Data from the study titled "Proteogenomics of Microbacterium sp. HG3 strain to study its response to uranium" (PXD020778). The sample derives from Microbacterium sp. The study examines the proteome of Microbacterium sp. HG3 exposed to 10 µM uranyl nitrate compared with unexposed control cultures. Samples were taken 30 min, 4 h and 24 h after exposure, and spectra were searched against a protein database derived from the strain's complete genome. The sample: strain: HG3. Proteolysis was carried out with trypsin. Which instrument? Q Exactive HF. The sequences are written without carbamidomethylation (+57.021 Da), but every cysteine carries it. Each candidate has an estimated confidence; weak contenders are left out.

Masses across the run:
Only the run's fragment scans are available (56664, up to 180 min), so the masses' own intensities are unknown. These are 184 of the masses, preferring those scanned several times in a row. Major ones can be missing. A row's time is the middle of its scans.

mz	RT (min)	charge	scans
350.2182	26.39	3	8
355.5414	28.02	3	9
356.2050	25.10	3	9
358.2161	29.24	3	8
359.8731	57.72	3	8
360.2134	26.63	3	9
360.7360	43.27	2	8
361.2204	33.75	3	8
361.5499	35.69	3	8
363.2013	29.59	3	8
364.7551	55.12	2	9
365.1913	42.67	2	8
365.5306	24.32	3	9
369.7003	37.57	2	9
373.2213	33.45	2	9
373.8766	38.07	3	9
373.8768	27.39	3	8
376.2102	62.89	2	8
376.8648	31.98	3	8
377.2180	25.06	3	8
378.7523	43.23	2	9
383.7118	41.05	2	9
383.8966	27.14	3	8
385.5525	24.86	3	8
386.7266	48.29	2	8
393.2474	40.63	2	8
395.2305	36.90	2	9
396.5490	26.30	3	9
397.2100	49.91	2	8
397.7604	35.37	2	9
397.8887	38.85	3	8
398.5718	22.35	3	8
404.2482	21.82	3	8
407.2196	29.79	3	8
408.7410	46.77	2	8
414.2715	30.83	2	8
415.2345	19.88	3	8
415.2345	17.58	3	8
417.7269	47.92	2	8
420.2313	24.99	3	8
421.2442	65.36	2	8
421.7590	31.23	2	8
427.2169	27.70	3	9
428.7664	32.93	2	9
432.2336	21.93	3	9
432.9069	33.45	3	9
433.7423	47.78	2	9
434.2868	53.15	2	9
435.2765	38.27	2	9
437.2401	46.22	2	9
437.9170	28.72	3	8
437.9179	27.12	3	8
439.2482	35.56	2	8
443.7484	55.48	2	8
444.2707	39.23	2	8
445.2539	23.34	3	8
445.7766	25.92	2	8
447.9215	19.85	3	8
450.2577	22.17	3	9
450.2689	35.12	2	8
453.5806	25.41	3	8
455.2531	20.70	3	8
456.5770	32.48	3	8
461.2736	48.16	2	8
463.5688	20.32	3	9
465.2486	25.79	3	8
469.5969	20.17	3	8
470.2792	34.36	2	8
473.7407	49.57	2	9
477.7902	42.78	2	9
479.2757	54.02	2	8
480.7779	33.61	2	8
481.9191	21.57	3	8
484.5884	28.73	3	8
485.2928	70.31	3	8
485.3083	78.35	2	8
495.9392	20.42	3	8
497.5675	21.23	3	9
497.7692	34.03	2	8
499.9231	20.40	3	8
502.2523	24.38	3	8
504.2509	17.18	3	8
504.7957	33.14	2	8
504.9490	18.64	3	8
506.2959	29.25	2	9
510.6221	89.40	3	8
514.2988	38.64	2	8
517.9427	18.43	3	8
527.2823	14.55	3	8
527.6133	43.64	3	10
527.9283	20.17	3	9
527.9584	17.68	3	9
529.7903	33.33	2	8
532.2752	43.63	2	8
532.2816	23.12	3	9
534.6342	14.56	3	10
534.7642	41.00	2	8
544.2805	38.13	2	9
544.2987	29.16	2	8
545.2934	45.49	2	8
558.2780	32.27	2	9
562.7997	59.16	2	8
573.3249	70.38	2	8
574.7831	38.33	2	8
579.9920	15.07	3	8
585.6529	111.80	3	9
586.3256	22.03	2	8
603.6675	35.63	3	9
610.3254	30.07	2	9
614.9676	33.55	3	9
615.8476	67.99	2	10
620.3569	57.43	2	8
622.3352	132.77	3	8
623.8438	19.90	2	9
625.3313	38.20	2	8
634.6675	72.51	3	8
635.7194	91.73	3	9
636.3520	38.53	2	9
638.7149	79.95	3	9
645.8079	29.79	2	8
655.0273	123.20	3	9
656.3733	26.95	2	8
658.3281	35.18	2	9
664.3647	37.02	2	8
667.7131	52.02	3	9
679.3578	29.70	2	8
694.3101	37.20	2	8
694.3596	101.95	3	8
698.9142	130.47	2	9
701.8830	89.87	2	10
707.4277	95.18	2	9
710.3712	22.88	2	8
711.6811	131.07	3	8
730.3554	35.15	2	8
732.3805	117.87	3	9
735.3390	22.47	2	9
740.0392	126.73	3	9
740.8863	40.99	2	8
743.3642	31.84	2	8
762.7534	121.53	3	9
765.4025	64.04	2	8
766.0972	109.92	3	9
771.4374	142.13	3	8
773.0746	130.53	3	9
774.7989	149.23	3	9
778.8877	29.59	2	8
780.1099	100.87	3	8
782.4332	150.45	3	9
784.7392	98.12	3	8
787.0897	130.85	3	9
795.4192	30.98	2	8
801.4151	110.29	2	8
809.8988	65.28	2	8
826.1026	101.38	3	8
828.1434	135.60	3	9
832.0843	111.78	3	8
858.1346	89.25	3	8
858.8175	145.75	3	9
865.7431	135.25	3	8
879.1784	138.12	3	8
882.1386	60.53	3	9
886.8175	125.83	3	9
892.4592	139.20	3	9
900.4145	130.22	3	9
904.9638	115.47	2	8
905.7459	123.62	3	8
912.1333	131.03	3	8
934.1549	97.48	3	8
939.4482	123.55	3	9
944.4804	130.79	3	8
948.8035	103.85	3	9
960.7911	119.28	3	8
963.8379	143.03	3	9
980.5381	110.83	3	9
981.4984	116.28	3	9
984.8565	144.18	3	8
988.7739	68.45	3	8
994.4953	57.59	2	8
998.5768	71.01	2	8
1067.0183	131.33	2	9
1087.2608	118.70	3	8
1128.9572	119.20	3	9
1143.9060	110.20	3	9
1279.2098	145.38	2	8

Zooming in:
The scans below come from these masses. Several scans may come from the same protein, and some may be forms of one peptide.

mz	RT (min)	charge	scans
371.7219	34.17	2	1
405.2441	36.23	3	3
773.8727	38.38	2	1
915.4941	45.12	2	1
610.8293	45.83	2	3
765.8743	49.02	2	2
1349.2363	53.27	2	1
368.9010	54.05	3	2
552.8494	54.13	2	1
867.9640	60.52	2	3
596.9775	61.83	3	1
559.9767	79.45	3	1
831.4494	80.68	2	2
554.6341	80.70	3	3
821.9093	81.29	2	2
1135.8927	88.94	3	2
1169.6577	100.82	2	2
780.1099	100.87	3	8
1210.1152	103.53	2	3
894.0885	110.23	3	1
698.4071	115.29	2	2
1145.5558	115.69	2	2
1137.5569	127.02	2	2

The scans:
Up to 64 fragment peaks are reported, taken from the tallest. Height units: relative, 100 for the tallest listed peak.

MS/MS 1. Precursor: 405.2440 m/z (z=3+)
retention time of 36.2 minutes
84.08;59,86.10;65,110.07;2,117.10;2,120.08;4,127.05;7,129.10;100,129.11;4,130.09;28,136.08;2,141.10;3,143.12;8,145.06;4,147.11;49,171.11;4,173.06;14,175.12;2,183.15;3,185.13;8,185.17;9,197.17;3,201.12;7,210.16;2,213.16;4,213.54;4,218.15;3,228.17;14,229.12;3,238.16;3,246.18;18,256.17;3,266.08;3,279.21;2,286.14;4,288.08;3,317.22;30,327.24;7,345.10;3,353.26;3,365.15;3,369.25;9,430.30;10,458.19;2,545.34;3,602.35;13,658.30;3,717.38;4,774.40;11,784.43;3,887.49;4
Matched peaks: 84.08 = imm. K-NH3, 86.10 = imm. L/I, 129.10 = y1-H2O, 130.09 = y1-NH3, 143.12 = LG-CO internal, 145.06 = GN(+0.98)-CO internal, 147.11 = y1, 171.11 = LG internal, 173.06 = GN(+0.98) internal, 185.13 = IA internal, 185.17 = VL-CO internal, 201.12 = DI-CO internal, 210.16 = b2-H2O, 213.16 = VL internal, 228.17 = b2, 229.12 = DI internal, 246.18 = y2, 286.14 = LGN(+0.98) internal, 288.08 = N(+0.98)GD internal, 317.22 = y3, 327.24 = b3, 345.10 = GN(+0.98)GD internal, 430.30 = y4, 602.35 = y6, 717.38 = y7, 774.40 = y8, 784.43 = b8
Sequences that fit: {"VKVLGN(+0.98)GDIAVK": "99%"}
Protein: 50S ribosomal protein L15 (rplO, A0ACD4B4E9, Microbacterium maritypicum)

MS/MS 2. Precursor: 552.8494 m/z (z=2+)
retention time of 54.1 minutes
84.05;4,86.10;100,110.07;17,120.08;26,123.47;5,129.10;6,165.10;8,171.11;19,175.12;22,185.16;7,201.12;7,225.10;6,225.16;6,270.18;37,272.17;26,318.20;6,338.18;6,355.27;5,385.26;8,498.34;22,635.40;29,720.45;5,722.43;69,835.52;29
Matched peaks: 86.10 = imm. L/I, 110.07 = imm. H, 171.11 = b2, 175.12 = y1, 201.12 = IS internal, 225.10 = SH internal, 270.18 = b3, 272.17 = y2, 318.20 = y5++, 338.18 = ISH internal, 385.26 = y3, 498.34 = y4, 635.40 = y5, 720.45 = b7, 722.43 = y6, 835.52 = y7
Sequences that fit: {"LGVISHLLPR": "99%"}
Protein: Phosphoglycerate kinase (pgk, A0AAD3X5J6, Microbacterium maritypicum)

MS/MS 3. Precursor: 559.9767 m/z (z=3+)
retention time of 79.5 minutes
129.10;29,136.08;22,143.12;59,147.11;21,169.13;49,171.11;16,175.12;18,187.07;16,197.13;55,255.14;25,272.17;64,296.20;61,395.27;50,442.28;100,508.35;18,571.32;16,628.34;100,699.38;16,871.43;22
Matched peaks: 143.12 = a2, 169.13 = PV-CO internal, 171.11 = b2, 175.12 = y1, 187.07 = EG internal, 197.13 = PV internal, 255.14 = y2-NH3, 272.17 = y2, 296.20 = PVV internal, 395.27 = PVVV internal, 442.28 = y4, 571.32 = y5, 628.34 = y6, 699.38 = y7, 871.43 = y9
Sequences that fit: {"GLPVVVIEGDAGEGIPR": "85%", "GIPVVVIEGDAGEGIPR": "10%"}
Protein: Transcriptional regulator (RSA3_16830, A0A147F354, Microbacterium testaceum)

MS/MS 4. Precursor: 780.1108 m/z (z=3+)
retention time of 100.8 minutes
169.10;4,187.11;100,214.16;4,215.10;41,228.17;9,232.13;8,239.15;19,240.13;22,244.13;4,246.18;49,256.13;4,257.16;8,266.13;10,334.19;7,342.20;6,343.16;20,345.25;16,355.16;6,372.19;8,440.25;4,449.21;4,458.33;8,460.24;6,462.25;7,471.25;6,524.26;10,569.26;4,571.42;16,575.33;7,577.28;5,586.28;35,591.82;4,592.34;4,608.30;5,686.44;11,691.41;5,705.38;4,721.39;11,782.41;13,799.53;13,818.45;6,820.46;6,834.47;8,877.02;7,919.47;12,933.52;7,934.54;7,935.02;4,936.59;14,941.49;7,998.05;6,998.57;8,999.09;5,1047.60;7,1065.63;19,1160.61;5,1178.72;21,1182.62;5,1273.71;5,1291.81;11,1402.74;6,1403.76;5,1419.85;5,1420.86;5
Matched peaks: 187.11 = a2, 215.10 = b2, 228.17 = y2-H2O, 244.13 = KD internal, 246.18 = y2, 257.16 = QK internal, 266.13 = HQ internal, 334.19 = PVH internal, 342.20 = IDL internal, 343.16 = b3, 345.25 = y3, 372.19 = QKD internal, 440.25 = KDPV internal, 449.21 = DPVH internal, 458.33 = y4, 460.24 = b8++, 462.25 = PVHQ internal, 471.25 = b4, 524.26 = b9++, 569.26 = b5-NH3, 571.42 = y5, 575.33 = PVHQI internal, 586.28 = b5, 686.44 = y6, 782.41 = b7, 799.53 = y7, 877.02 = y15++, 919.47 = b8, 934.54 = y16++, 936.59 = y8, 998.57 = y17++, 1065.63 = y9, 1160.61 = b10, 1178.72 = y10, 1291.81 = y11, 1402.74 = b12, 1419.85 = y12, 1420.86 = y12 13C
Sequences that fit: {"DVQKDPVHQIIEHIDLLVVK": "99%"}

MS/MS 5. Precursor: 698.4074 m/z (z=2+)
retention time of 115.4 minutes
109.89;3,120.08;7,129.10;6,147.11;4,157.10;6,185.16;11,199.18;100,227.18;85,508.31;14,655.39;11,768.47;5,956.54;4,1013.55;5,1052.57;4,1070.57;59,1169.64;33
Matched peaks: 120.08 = imm. F, 129.10 = y1-H2O, 147.11 = y1, 157.10 = VG internal, 199.18 = a2, 227.18 = b2, 508.31 = y4, 655.39 = y5, 768.47 = y6, 956.54 = y8, 1013.55 = y9, 1052.57 = y10-H2O, 1070.57 = y10, 1169.64 = y11
Sequences that fit: {"ILVGGGMLFTFLK": "99%"}
Protein: Phosphoglycerate kinase (pgk, A0AAD3X5J6, Microbacterium maritypicum)

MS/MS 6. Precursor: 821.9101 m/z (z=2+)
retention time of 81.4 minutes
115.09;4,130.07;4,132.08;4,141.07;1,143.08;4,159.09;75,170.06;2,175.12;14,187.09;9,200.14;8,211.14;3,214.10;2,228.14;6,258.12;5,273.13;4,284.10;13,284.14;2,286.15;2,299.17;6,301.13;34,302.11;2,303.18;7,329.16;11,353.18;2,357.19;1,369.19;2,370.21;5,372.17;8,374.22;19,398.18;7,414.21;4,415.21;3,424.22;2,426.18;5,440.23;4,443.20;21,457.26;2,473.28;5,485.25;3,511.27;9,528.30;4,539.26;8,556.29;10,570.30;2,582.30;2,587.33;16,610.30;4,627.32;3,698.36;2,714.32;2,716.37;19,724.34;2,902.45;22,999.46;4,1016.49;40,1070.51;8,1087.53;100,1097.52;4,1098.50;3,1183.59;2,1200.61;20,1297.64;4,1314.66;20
Matched peaks: 115.09 = a2, 143.08 = b2, 159.09 = imm. W, 175.12 = y1, 200.14 = NI-CO internal, 228.14 = NI internal, 258.12 = AW internal, 273.13 = WN-CO internal, 286.15 = y2-NH3, 299.17 = NIA internal, 301.13 = WN internal, 303.18 = y2, 329.16 = b3, 357.19 = y3-NH3, 372.17 = AWN internal, 374.22 = y3, 414.21 = WNI internal, 415.21 = a4, 426.18 = b4-NH3, 443.20 = b4, 473.28 = y4, 485.25 = AWNI internal, 528.30 = a5, 539.26 = b5-NH3, 556.29 = b5, 570.30 = y5-NH3, 587.33 = y5, 610.30 = b6-NH3, 627.32 = b6, 698.36 = y6-H2O, 716.37 = y6, 724.34 = b7-NH3, 902.45 = y7, 999.46 = y8-NH3, 1016.49 = y8, 1070.51 = y9-NH3, 1087.53 = y9, 1183.59 = y10-NH3, 1200.61 = y10, 1297.64 = y11-NH3, 1314.66 = y11
Sequences that fit: {"AAWNIANWENVAQR": "99%"}
Protein: Superoxide dismutase (NMQ05_07460, A0ACD4B9N3, Microbacterium maritypicum)

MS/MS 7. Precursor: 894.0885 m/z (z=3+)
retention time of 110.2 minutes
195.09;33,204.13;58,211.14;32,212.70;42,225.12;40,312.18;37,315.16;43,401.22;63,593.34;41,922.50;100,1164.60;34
Matched peaks: 195.09 = GH internal, 204.13 = y2, 225.12 = b2, 315.16 = y3-H2O, 593.34 = y5, 922.50 = y8, 1164.60 = y12
Sequences that fit: {"(-17.03)-QLGFSDDQFGHISTGGGASLEFLEGK": "60%"}
Protein: Phosphoglycerate kinase (pgk, A0AAD3X5J6, Microbacterium maritypicum), if the peptide is right

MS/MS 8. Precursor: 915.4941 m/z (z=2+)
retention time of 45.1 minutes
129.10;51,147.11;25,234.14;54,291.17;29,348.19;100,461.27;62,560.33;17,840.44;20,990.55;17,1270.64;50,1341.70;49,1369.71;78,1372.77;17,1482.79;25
Matched peaks: 129.10 = y1-H2O, 147.11 = y1, 234.14 = y2, 291.17 = y3, 348.19 = y4, 461.27 = y5, 560.33 = y6, 990.55 = y10, 1270.64 = b11, 1369.71 = b12, 1372.77 = y13, 1482.79 = b13
Sequences that fit: {"LTENPERPYAVVLGGSK": "99%"}
Protein: Phosphoglycerate kinase (pgk, A0AAD3X5J6, Microbacterium maritypicum)

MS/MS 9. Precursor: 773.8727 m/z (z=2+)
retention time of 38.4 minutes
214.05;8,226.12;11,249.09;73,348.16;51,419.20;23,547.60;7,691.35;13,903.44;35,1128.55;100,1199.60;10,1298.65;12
Matched peaks: 226.12 = PQ internal, 249.09 = b2, 348.16 = b3, 419.20 = b4, 691.35 = y7, 903.44 = y9, 1128.55 = y11, 1199.60 = y12, 1298.65 = y13
Sequences that fit: {"TM(+15.99)VAPQPDGLGMSAR": "90%"}

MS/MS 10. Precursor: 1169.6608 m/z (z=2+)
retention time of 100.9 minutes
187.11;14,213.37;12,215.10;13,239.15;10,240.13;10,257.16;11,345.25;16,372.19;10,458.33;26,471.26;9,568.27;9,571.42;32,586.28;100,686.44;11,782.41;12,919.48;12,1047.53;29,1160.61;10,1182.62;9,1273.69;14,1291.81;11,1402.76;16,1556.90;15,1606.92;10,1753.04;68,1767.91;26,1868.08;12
The same neutral mass as scan 4, in a different charge state and at about the same time. The peaks in common include that scan's b8, b10, b12, y3, y4, y5, y6 and y11.
Matched peaks: 187.11 = a2, 215.10 = b2, 257.16 = QK internal, 345.25 = y3, 372.19 = QKD internal, 458.33 = y4, 471.26 = b4, 568.27 = b5-H2O, 571.42 = y5, 586.28 = b5, 686.44 = y6, 782.41 = b7, 919.48 = b8, 1047.53 = b9, 1160.61 = b10, 1273.69 = b11, 1291.81 = y11, 1402.76 = b12, 1556.90 = y13, 1753.04 = y15, 1767.91 = b15, 1868.08 = y16
Sequences that fit: {"DVQKDPVHQIIEHIDLLVVK": "99%"}

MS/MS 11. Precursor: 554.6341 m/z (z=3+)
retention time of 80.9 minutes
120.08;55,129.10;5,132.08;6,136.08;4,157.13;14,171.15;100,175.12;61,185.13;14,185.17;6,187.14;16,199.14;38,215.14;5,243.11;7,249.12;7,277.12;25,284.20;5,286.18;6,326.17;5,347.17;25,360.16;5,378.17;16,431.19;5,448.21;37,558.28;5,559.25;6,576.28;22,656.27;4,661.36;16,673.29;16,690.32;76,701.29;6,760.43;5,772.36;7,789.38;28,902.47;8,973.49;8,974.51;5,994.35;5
Matched peaks: 120.08 = imm. F, 157.13 = LA-CO internal, 171.15 = a2, 175.12 = y1, 185.13 = LA internal, 187.14 = TL-CO internal, 199.14 = b2, 215.14 = TL internal, 243.11 = NQ internal, 249.12 = FE-CO internal, 277.12 = FE internal, 284.20 = ALV internal, 286.18 = TLA internal, 347.17 = y3, 360.16 = FET-H2O internal, 378.17 = FET internal, 431.19 = y4-NH3, 448.21 = y4, 559.25 = y5-NH3, 576.28 = y5, 673.29 = y6-NH3, 690.32 = y6, 760.43 = b7, 772.36 = y7-NH3, 789.38 = y7, 902.47 = y8, 973.49 = y9
Sequences that fit: {"VVFETLALVNQTGDR": "99%"}

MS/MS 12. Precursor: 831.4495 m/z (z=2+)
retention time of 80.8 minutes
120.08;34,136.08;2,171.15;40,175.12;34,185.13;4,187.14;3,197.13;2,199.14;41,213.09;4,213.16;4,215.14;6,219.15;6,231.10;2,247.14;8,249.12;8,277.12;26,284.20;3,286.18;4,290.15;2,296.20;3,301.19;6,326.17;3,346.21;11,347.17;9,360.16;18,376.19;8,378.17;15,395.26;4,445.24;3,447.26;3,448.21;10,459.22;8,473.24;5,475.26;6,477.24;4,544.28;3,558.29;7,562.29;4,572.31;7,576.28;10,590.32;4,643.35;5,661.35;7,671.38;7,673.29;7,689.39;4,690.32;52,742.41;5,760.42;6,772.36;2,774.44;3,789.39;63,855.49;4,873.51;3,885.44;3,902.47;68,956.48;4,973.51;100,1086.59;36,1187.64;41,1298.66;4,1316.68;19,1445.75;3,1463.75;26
Same neutral mass as scan 11, in a different charge state and at about the same time. Shared peaks include that scan's b7, y1, y3, y4, y6, y7, y8 and y9.
Matched peaks: 120.08 = imm. F, 171.15 = a2, 175.12 = y1, 185.13 = LA internal, 187.14 = TL-CO internal, 197.13 = TL-H2O internal, 199.14 = b2, 213.09 = ET-H2O internal, 213.16 = LV internal, 215.14 = TL internal, 219.15 = VF-CO internal, 231.10 = ET internal, 247.14 = VF internal, 249.12 = FE-CO internal, 277.12 = FE internal, 284.20 = ALV internal, 286.18 = TLA internal, 290.15 = y2, 346.21 = b3, 347.17 = y3, 360.16 = FET-H2O internal, 376.19 = VFE internal, 378.17 = FET internal, 447.26 = a4, 448.21 = y4, 475.26 = b4, 477.24 = VFET internal, 558.29 = b5-H2O, 671.38 = b6-H2O, 673.29 = y6-NH3, 689.39 = b6, 690.32 = y6, 742.41 = b7-H2O, 760.42 = b7, 772.36 = y7-NH3, 789.39 = y7, 855.49 = b8-H2O, 873.51 = b8, 885.44 = y8-NH3, 902.47 = y8, 956.48 = y9-NH3, 973.51 = y9, 1086.59 = y10, 1187.64 = y11, 1298.66 = y12-H2O, 1316.68 = y12, 1445.75 = y13-H2O, 1463.75 = y13
Sequences that fit: {"VVFETLALVNQTGDR": "99%"}

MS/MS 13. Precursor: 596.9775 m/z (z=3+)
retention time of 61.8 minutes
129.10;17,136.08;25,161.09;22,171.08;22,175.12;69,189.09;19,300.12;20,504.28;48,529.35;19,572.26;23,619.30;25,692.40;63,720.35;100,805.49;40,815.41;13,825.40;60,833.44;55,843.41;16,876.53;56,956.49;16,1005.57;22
Matched peaks: 136.08 = imm. Y, 175.12 = y1, 504.28 = y4, 619.30 = y5, 720.35 = y6, 815.41 = a7, 825.40 = b7-H2O, 833.44 = y7, 843.41 = b7, 956.49 = b8
Sequences that fit: {"YRHDIASIITDTVER": "99%"}
Protein: DUF445 domain-containing protein (PWF71_12275, A0AAJ5SLR3, Microbacterium maritypicum)
Another precursor seems to contribute: TSEALYLLQR (2+, m/z 597.33): 189.09 = b2, 529.35 = y4, 692.40 = y5, 805.49 = y6, 876.53 = y7, 1005.57 = y8

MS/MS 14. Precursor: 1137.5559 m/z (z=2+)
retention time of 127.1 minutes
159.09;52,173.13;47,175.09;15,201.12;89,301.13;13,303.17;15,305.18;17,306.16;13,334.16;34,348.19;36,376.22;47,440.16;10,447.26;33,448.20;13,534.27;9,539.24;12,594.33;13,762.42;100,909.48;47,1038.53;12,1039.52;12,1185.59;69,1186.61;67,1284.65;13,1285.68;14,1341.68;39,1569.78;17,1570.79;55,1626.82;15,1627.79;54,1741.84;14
Matched peaks: 159.09 = imm. W, 173.13 = a2, 201.12 = b2, 301.13 = WN internal, 305.18 = y3, 306.16 = FW-CO internal, 334.16 = FW internal, 348.19 = b3, 376.22 = y4, 447.26 = y5, 448.20 = FWN internal, 534.27 = b4, 594.33 = y6, 762.42 = y8, 909.48 = y9, 1038.53 = y10, 1185.59 = y11, 1284.65 = y12, 1341.68 = y13, 1569.78 = y15, 1626.82 = y16
Sequences that fit: {"TVFWNGPMGVFEFPAFAAGTK": "99%"}
Protein: Phosphoglycerate kinase (pgk, A0AAD3X5J6, Microbacterium maritypicum)

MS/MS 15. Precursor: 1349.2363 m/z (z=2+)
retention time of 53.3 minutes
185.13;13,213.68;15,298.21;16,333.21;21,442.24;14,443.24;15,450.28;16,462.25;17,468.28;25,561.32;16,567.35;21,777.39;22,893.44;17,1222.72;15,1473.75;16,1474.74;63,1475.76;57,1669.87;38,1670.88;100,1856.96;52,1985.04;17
Matched peaks: none
Sequences that fit: unidentified
A peptide near this m/z would explain some peaks: AIITSVQGAGKPVPVVTGQDSEVESVK (2+, m/z 1348.23): 185.13 = b2, 298.21 = b3, 333.21 = y3, 462.25 = y4, 1222.72 = b13, 1473.75 = y14, 1669.87 = y16

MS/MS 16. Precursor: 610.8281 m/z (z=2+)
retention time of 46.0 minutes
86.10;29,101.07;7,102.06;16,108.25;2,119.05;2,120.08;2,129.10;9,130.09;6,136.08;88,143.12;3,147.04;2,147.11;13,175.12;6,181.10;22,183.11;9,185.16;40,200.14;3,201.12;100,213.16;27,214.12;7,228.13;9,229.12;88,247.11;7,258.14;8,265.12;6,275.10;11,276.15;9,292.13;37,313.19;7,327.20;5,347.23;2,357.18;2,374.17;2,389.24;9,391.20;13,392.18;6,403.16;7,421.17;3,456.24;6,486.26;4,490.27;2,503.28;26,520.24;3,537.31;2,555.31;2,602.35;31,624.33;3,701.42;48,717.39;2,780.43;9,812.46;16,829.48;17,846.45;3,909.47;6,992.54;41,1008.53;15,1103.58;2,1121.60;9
Matched peaks: 86.10 = imm. L/I, 101.07 = imm. Q, 102.06 = imm. E, 129.10 = y1-H2O, 130.09 = y1-NH3, 136.08 = imm. Y, 147.11 = y1, 200.14 = QV-CO internal, 201.12 = a2, 214.12 = VN internal, 228.13 = QV internal, 229.12 = b2, 258.14 = y2-H2O, 276.15 = y2, 292.13 = YQ internal, 313.19 = VVN internal, 327.20 = QVV internal, 357.18 = NLE internal, 374.17 = b3-H2O, 389.24 = y3, 391.20 = YQV internal, 392.18 = b3, 403.16 = EYQ-H2O internal, 421.17 = EYQ internal, 456.24 = VNLE internal, 486.26 = y4-NH3, 490.27 = YQVV internal, 503.28 = y4, 520.24 = b4, 602.35 = y5, 701.42 = y6, 812.46 = y7-NH3, 829.48 = y7, 992.54 = y8, 1103.58 = y9-H2O
Sequences that fit: {"VEYQVVNLEK": "99%"}
Protein: 50S ribosomal protein L15 (rplO, A0ACD4B4E9, Microbacterium maritypicum)
Another precursor seems to contribute: VIVEGVNYVTK (2+, m/z 610.85): 213.16 = b2, 347.23 = y3, 624.33 = y5, 780.43 = y7, 909.47 = y8, 1008.53 = y9

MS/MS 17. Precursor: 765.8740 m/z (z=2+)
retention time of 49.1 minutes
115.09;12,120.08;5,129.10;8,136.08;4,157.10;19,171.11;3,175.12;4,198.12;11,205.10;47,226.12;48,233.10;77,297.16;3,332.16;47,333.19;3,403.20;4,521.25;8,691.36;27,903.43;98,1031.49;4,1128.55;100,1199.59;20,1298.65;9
Against scan 9, this peptide measures about 16.00 Da lighter. Recurring here: that scan's y7, y9, y11, y12 and y13. Shifted by that mass: that scan's b2 to 233.10, b3 to 332.16, b4 to 403.20.
Matched peaks: 171.11 = VA internal, 175.12 = y1, 198.12 = PQ-CO internal, 205.10 = a2, 226.12 = PQ internal, 233.10 = b2, 297.16 = APQ internal, 332.16 = b3, 333.19 = y3, 403.20 = b4, 521.25 = y5, 691.36 = y7, 903.43 = y9, 1031.49 = y10, 1128.55 = y11, 1199.59 = y12, 1298.65 = y13
Sequences that fit: {"TMVAPQPDGLGMSAR": "99%"}

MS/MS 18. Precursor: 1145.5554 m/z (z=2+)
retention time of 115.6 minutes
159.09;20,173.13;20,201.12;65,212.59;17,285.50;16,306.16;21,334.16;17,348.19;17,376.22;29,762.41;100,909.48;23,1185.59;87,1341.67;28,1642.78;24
Against scan 14, the neutral mass is about 16.00 Da heavier. The peaks in common include scan 14's b2, b3, y4, y8, y9, y11 and y13.
Matched peaks: 159.09 = imm. W, 173.13 = a2, 201.12 = b2, 306.16 = FW-CO internal, 334.16 = FW internal, 348.19 = b3, 376.22 = y4, 762.41 = y8, 909.48 = y9, 1185.59 = y11, 1341.67 = y13, 1642.78 = y16
Sequences that fit: {"TVFWNGPM(+15.99)GVFEFPAFAAGTK": "90%"}
Protein: Phosphoglycerate kinase (pgk, A0AAD3X5J6, Microbacterium maritypicum)

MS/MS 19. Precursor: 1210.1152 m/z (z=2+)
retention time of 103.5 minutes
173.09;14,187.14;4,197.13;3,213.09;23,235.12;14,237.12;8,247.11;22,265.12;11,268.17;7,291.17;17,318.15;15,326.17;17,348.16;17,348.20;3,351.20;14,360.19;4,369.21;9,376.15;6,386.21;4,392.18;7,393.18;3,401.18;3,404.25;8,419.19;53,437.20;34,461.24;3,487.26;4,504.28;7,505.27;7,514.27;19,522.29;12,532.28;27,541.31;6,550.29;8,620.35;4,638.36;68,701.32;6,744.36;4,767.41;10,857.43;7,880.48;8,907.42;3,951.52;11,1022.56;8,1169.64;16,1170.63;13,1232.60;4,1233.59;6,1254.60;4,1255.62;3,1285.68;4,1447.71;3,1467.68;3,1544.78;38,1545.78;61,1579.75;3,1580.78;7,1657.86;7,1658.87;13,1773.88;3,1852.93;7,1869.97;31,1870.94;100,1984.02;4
Matched peaks: 173.09 = b2, 213.09 = PD internal, 235.12 = PH internal, 237.12 = TY-CO internal, 247.11 = TY-H2O internal, 265.12 = TY internal, 291.17 = y3, 318.15 = b3-H2O, 326.17 = LPD internal, 348.20 = PHI internal, 376.15 = PYD internal, 404.25 = y4, 419.19 = b4-H2O, 437.20 = b4, 522.29 = a5, 532.28 = b5-H2O, 541.31 = y5, 550.29 = b5, 620.35 = y6-H2O, 638.36 = y6, 701.32 = PDLPYD internal, 744.36 = b7-H2O, 767.41 = y7, 857.43 = b8-H2O, 880.48 = y8, 951.52 = y9, 1022.56 = y10, 1169.64 = y11, 1232.60 = b11-H2O, 1447.71 = y13, 1544.78 = y14, 1545.78 = y14 13C, 1657.86 = y15, 1658.87 = y15 13C, 1852.93 = y17-NH3, 1869.97 = y17
Sequences that fit: {"ATYTLPDLPYDFAALEPHISGK": "99%"}
Protein: Superoxide dismutase (NMQ05_07460, A0ACD4B9N3, Microbacterium maritypicum)

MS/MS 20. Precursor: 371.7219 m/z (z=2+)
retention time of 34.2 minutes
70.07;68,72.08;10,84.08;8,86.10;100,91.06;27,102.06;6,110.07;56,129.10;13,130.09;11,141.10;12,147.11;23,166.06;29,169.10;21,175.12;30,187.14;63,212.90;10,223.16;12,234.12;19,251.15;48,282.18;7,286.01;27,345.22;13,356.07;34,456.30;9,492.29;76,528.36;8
Matched peaks: none
Sequences that fit: none found

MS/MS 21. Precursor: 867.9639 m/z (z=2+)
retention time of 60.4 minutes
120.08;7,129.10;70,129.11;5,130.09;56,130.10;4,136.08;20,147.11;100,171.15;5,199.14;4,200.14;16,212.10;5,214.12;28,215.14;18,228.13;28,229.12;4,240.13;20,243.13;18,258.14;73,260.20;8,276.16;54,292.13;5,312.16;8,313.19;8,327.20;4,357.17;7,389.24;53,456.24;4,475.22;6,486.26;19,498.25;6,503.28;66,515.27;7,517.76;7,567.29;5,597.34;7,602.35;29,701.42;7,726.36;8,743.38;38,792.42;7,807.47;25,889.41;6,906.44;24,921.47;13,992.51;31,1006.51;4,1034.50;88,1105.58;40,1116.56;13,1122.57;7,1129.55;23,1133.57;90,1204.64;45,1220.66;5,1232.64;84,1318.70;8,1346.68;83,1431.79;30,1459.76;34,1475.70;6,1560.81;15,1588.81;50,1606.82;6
Compared with scan 16, the neutral mass is about 514.27 Da heavier. Recurring here: that scan's y1, y2, y3, y4, y5 and y6. Shifted by that mass: that scan's b2 to 743.38 (b6 here), b3 to 906.44 (b7 here), b4 to 1034.50 (b8 here).
Matched peaks: 120.08 = imm. F, 129.10 = y1-H2O, 130.09 = y1-NH3, 136.08 = imm. Y, 147.11 = y1, 171.15 = VV-CO internal, 199.14 = VV internal, 200.14 = QV-CO internal, 212.10 = b2, 214.12 = VN internal, 215.14 = LE-CO internal, 228.13 = QV internal, 229.12 = VE internal, 243.13 = LE internal, 258.14 = y2-H2O, 276.16 = y2, 292.13 = YQ internal, 313.19 = VVN internal, 327.20 = QVV internal, 357.17 = NLE internal, 389.24 = y3, 486.26 = y4-NH3, 498.25 = b4-NH3, 503.28 = y4, 515.27 = b4, 517.76 = b8++, 567.29 = b9++, 602.35 = y5, 701.42 = y6, 726.36 = b6-NH3, 743.38 = b6, 889.41 = b7-NH3, 906.44 = b7, 1006.51 = a8, 1034.50 = b8, 1105.58 = a9, 1116.56 = b9-NH3, 1133.57 = b9, 1204.64 = a10, 1220.66 = y10, 1232.64 = b10, 1318.70 = a11, 1346.68 = b11, 1459.76 = b12, 1560.81 = a13, 1588.81 = b13
Sequences that fit: {"NPFRVEYQVVNLEK": "99%"}
Protein: 50S ribosomal protein L15 (rplO, A0ACD4B4E9, Microbacterium maritypicum)

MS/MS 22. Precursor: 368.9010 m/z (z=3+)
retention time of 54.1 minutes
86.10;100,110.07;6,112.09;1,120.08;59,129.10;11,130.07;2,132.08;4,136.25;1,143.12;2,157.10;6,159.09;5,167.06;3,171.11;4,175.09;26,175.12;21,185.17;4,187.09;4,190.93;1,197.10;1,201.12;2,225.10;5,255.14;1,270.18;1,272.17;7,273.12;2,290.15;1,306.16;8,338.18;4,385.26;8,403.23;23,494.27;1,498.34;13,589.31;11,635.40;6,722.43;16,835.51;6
Same neutral mass as scan 2, at another charge and at about the same time. Shared peaks include that scan's b3, y1, y2, y3, y4, y5, y6 and y7.
Matched peaks: 86.10 = imm. L/I, 110.07 = imm. H, 112.09 = imm. R-NH3, 129.10 = GV-CO internal, 143.12 = a2, 157.10 = GV internal, 171.11 = b2, 175.12 = y1, 197.10 = SH-CO internal, 201.12 = IS internal, 225.10 = SH internal, 255.14 = y2-NH3, 270.18 = b3, 272.17 = y2, 338.18 = ISH internal, 385.26 = y3, 498.34 = y4, 635.40 = y5, 722.43 = y6, 835.51 = y7
Sequences that fit: {"LGVISHLLPR": "99%"}
Protein: Phosphoglycerate kinase (pgk, A0AAD3X5J6, Microbacterium maritypicum)

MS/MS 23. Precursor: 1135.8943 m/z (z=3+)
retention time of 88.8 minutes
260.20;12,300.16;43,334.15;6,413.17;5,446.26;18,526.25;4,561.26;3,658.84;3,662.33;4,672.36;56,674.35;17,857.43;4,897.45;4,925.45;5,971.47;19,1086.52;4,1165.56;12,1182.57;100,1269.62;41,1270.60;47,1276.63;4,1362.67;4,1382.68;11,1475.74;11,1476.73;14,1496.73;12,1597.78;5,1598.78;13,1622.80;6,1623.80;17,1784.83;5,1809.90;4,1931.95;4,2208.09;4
Matched peaks: 260.20 = y2, 300.16 = b3, 334.15 = FW internal, 413.17 = PEGE internal, 446.26 = y4, 526.25 = PEGEL internal, 561.26 = b5, 672.36 = y6, 674.35 = b6, 857.43 = y8, 897.45 = a9, 925.45 = b9, 971.47 = y10, 1165.56 = y12-NH3, 1182.57 = y12, 1269.62 = y13, 1362.67 = b13, 1382.68 = y14, 1475.74 = b14, 1496.73 = y15, 1597.78 = y16, 1622.80 = b15
Sequences that fit: {"DLAFNLGGHVNHSIFWTNLSPNGGGQPEGELK": "99%"}
Protein: Superoxide dismutase (NMQ05_07460, A0ACD4B9N3, Microbacterium maritypicum)

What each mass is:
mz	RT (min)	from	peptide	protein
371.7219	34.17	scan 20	not assigned	-
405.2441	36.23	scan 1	VKVLGN(+0.98)GDIAVK	rplO
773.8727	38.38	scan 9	TM(+15.99)VAPQPDGLGMSAR	-
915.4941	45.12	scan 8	LTENPERPYAVVLGGSK	pgk
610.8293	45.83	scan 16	VEYQVVNLEK	rplO
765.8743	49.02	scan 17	TMVAPQPDGLGMSAR	-
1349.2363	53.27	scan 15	not assigned	-
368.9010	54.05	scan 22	LGVISHLLPR	pgk
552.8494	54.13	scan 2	LGVISHLLPR	pgk
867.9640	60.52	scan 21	NPFRVEYQVVNLEK	rplO
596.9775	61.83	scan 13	YRHDIASIITDTVER	DUF445 domain-containing protein (A0AAJ5SLR3)
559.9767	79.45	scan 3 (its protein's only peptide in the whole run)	GLPVVVIEGDAGEGIPR	Transcriptional regulator (A0A147F354) (rests on one peptide)
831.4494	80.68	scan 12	VVFETLALVNQTGDR	-
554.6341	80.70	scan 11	VVFETLALVNQTGDR	-
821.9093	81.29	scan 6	AAWNIANWENVAQR	Superoxide dismutase (A0ACD4B9N3)
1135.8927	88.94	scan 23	DLAFNLGGHVNHSIFWTNLSPNGGGQPEGELK	Superoxide dismutase (A0ACD4B9N3)
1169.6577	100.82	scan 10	DVQKDPVHQIIEHIDLLVVK	-
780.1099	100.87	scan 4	DVQKDPVHQIIEHIDLLVVK	-
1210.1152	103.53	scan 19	ATYTLPDLPYDFAALEPHISGK	Superoxide dismutase (A0ACD4B9N3)
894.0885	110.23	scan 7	(-17.03)-QLGFSDDQFGHISTGGGASLEFLEGK (uncertain)	pgk, if the peptide is right
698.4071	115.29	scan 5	ILVGGGMLFTFLK	pgk
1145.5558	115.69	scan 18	TVFWNGPM(+15.99)GVFEFPAFAAGTK	pgk
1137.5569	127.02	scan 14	TVFWNGPMGVFEFPAFAAGTK	pgk

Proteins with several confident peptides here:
- Scans 1, 16 and 21: 3 peptides of 50S ribosomal protein L15 (rplO, A0ACD4B4E9, Microbacterium maritypicum). These scans cover residues 135-148 and 176-187 of its 211 residues.
- Scans 2, 5, 8, 14, 18 and 22: 4 peptides of Phosphoglycerate kinase (pgk, A0AAD3X5J6, Microbacterium maritypicum). These scans cover residues 186-202, 207-216, 220-232 and 322-342 of its 404 residues. Scan 7 may belong here too.
- Scans 6, 19 and 23: 3 peptides of Superoxide dismutase (NMQ05_07460, A0ACD4B9N3, Microbacterium maritypicum). These scans cover residues 2-23, 65-96 and 180-193 of its 208 residues.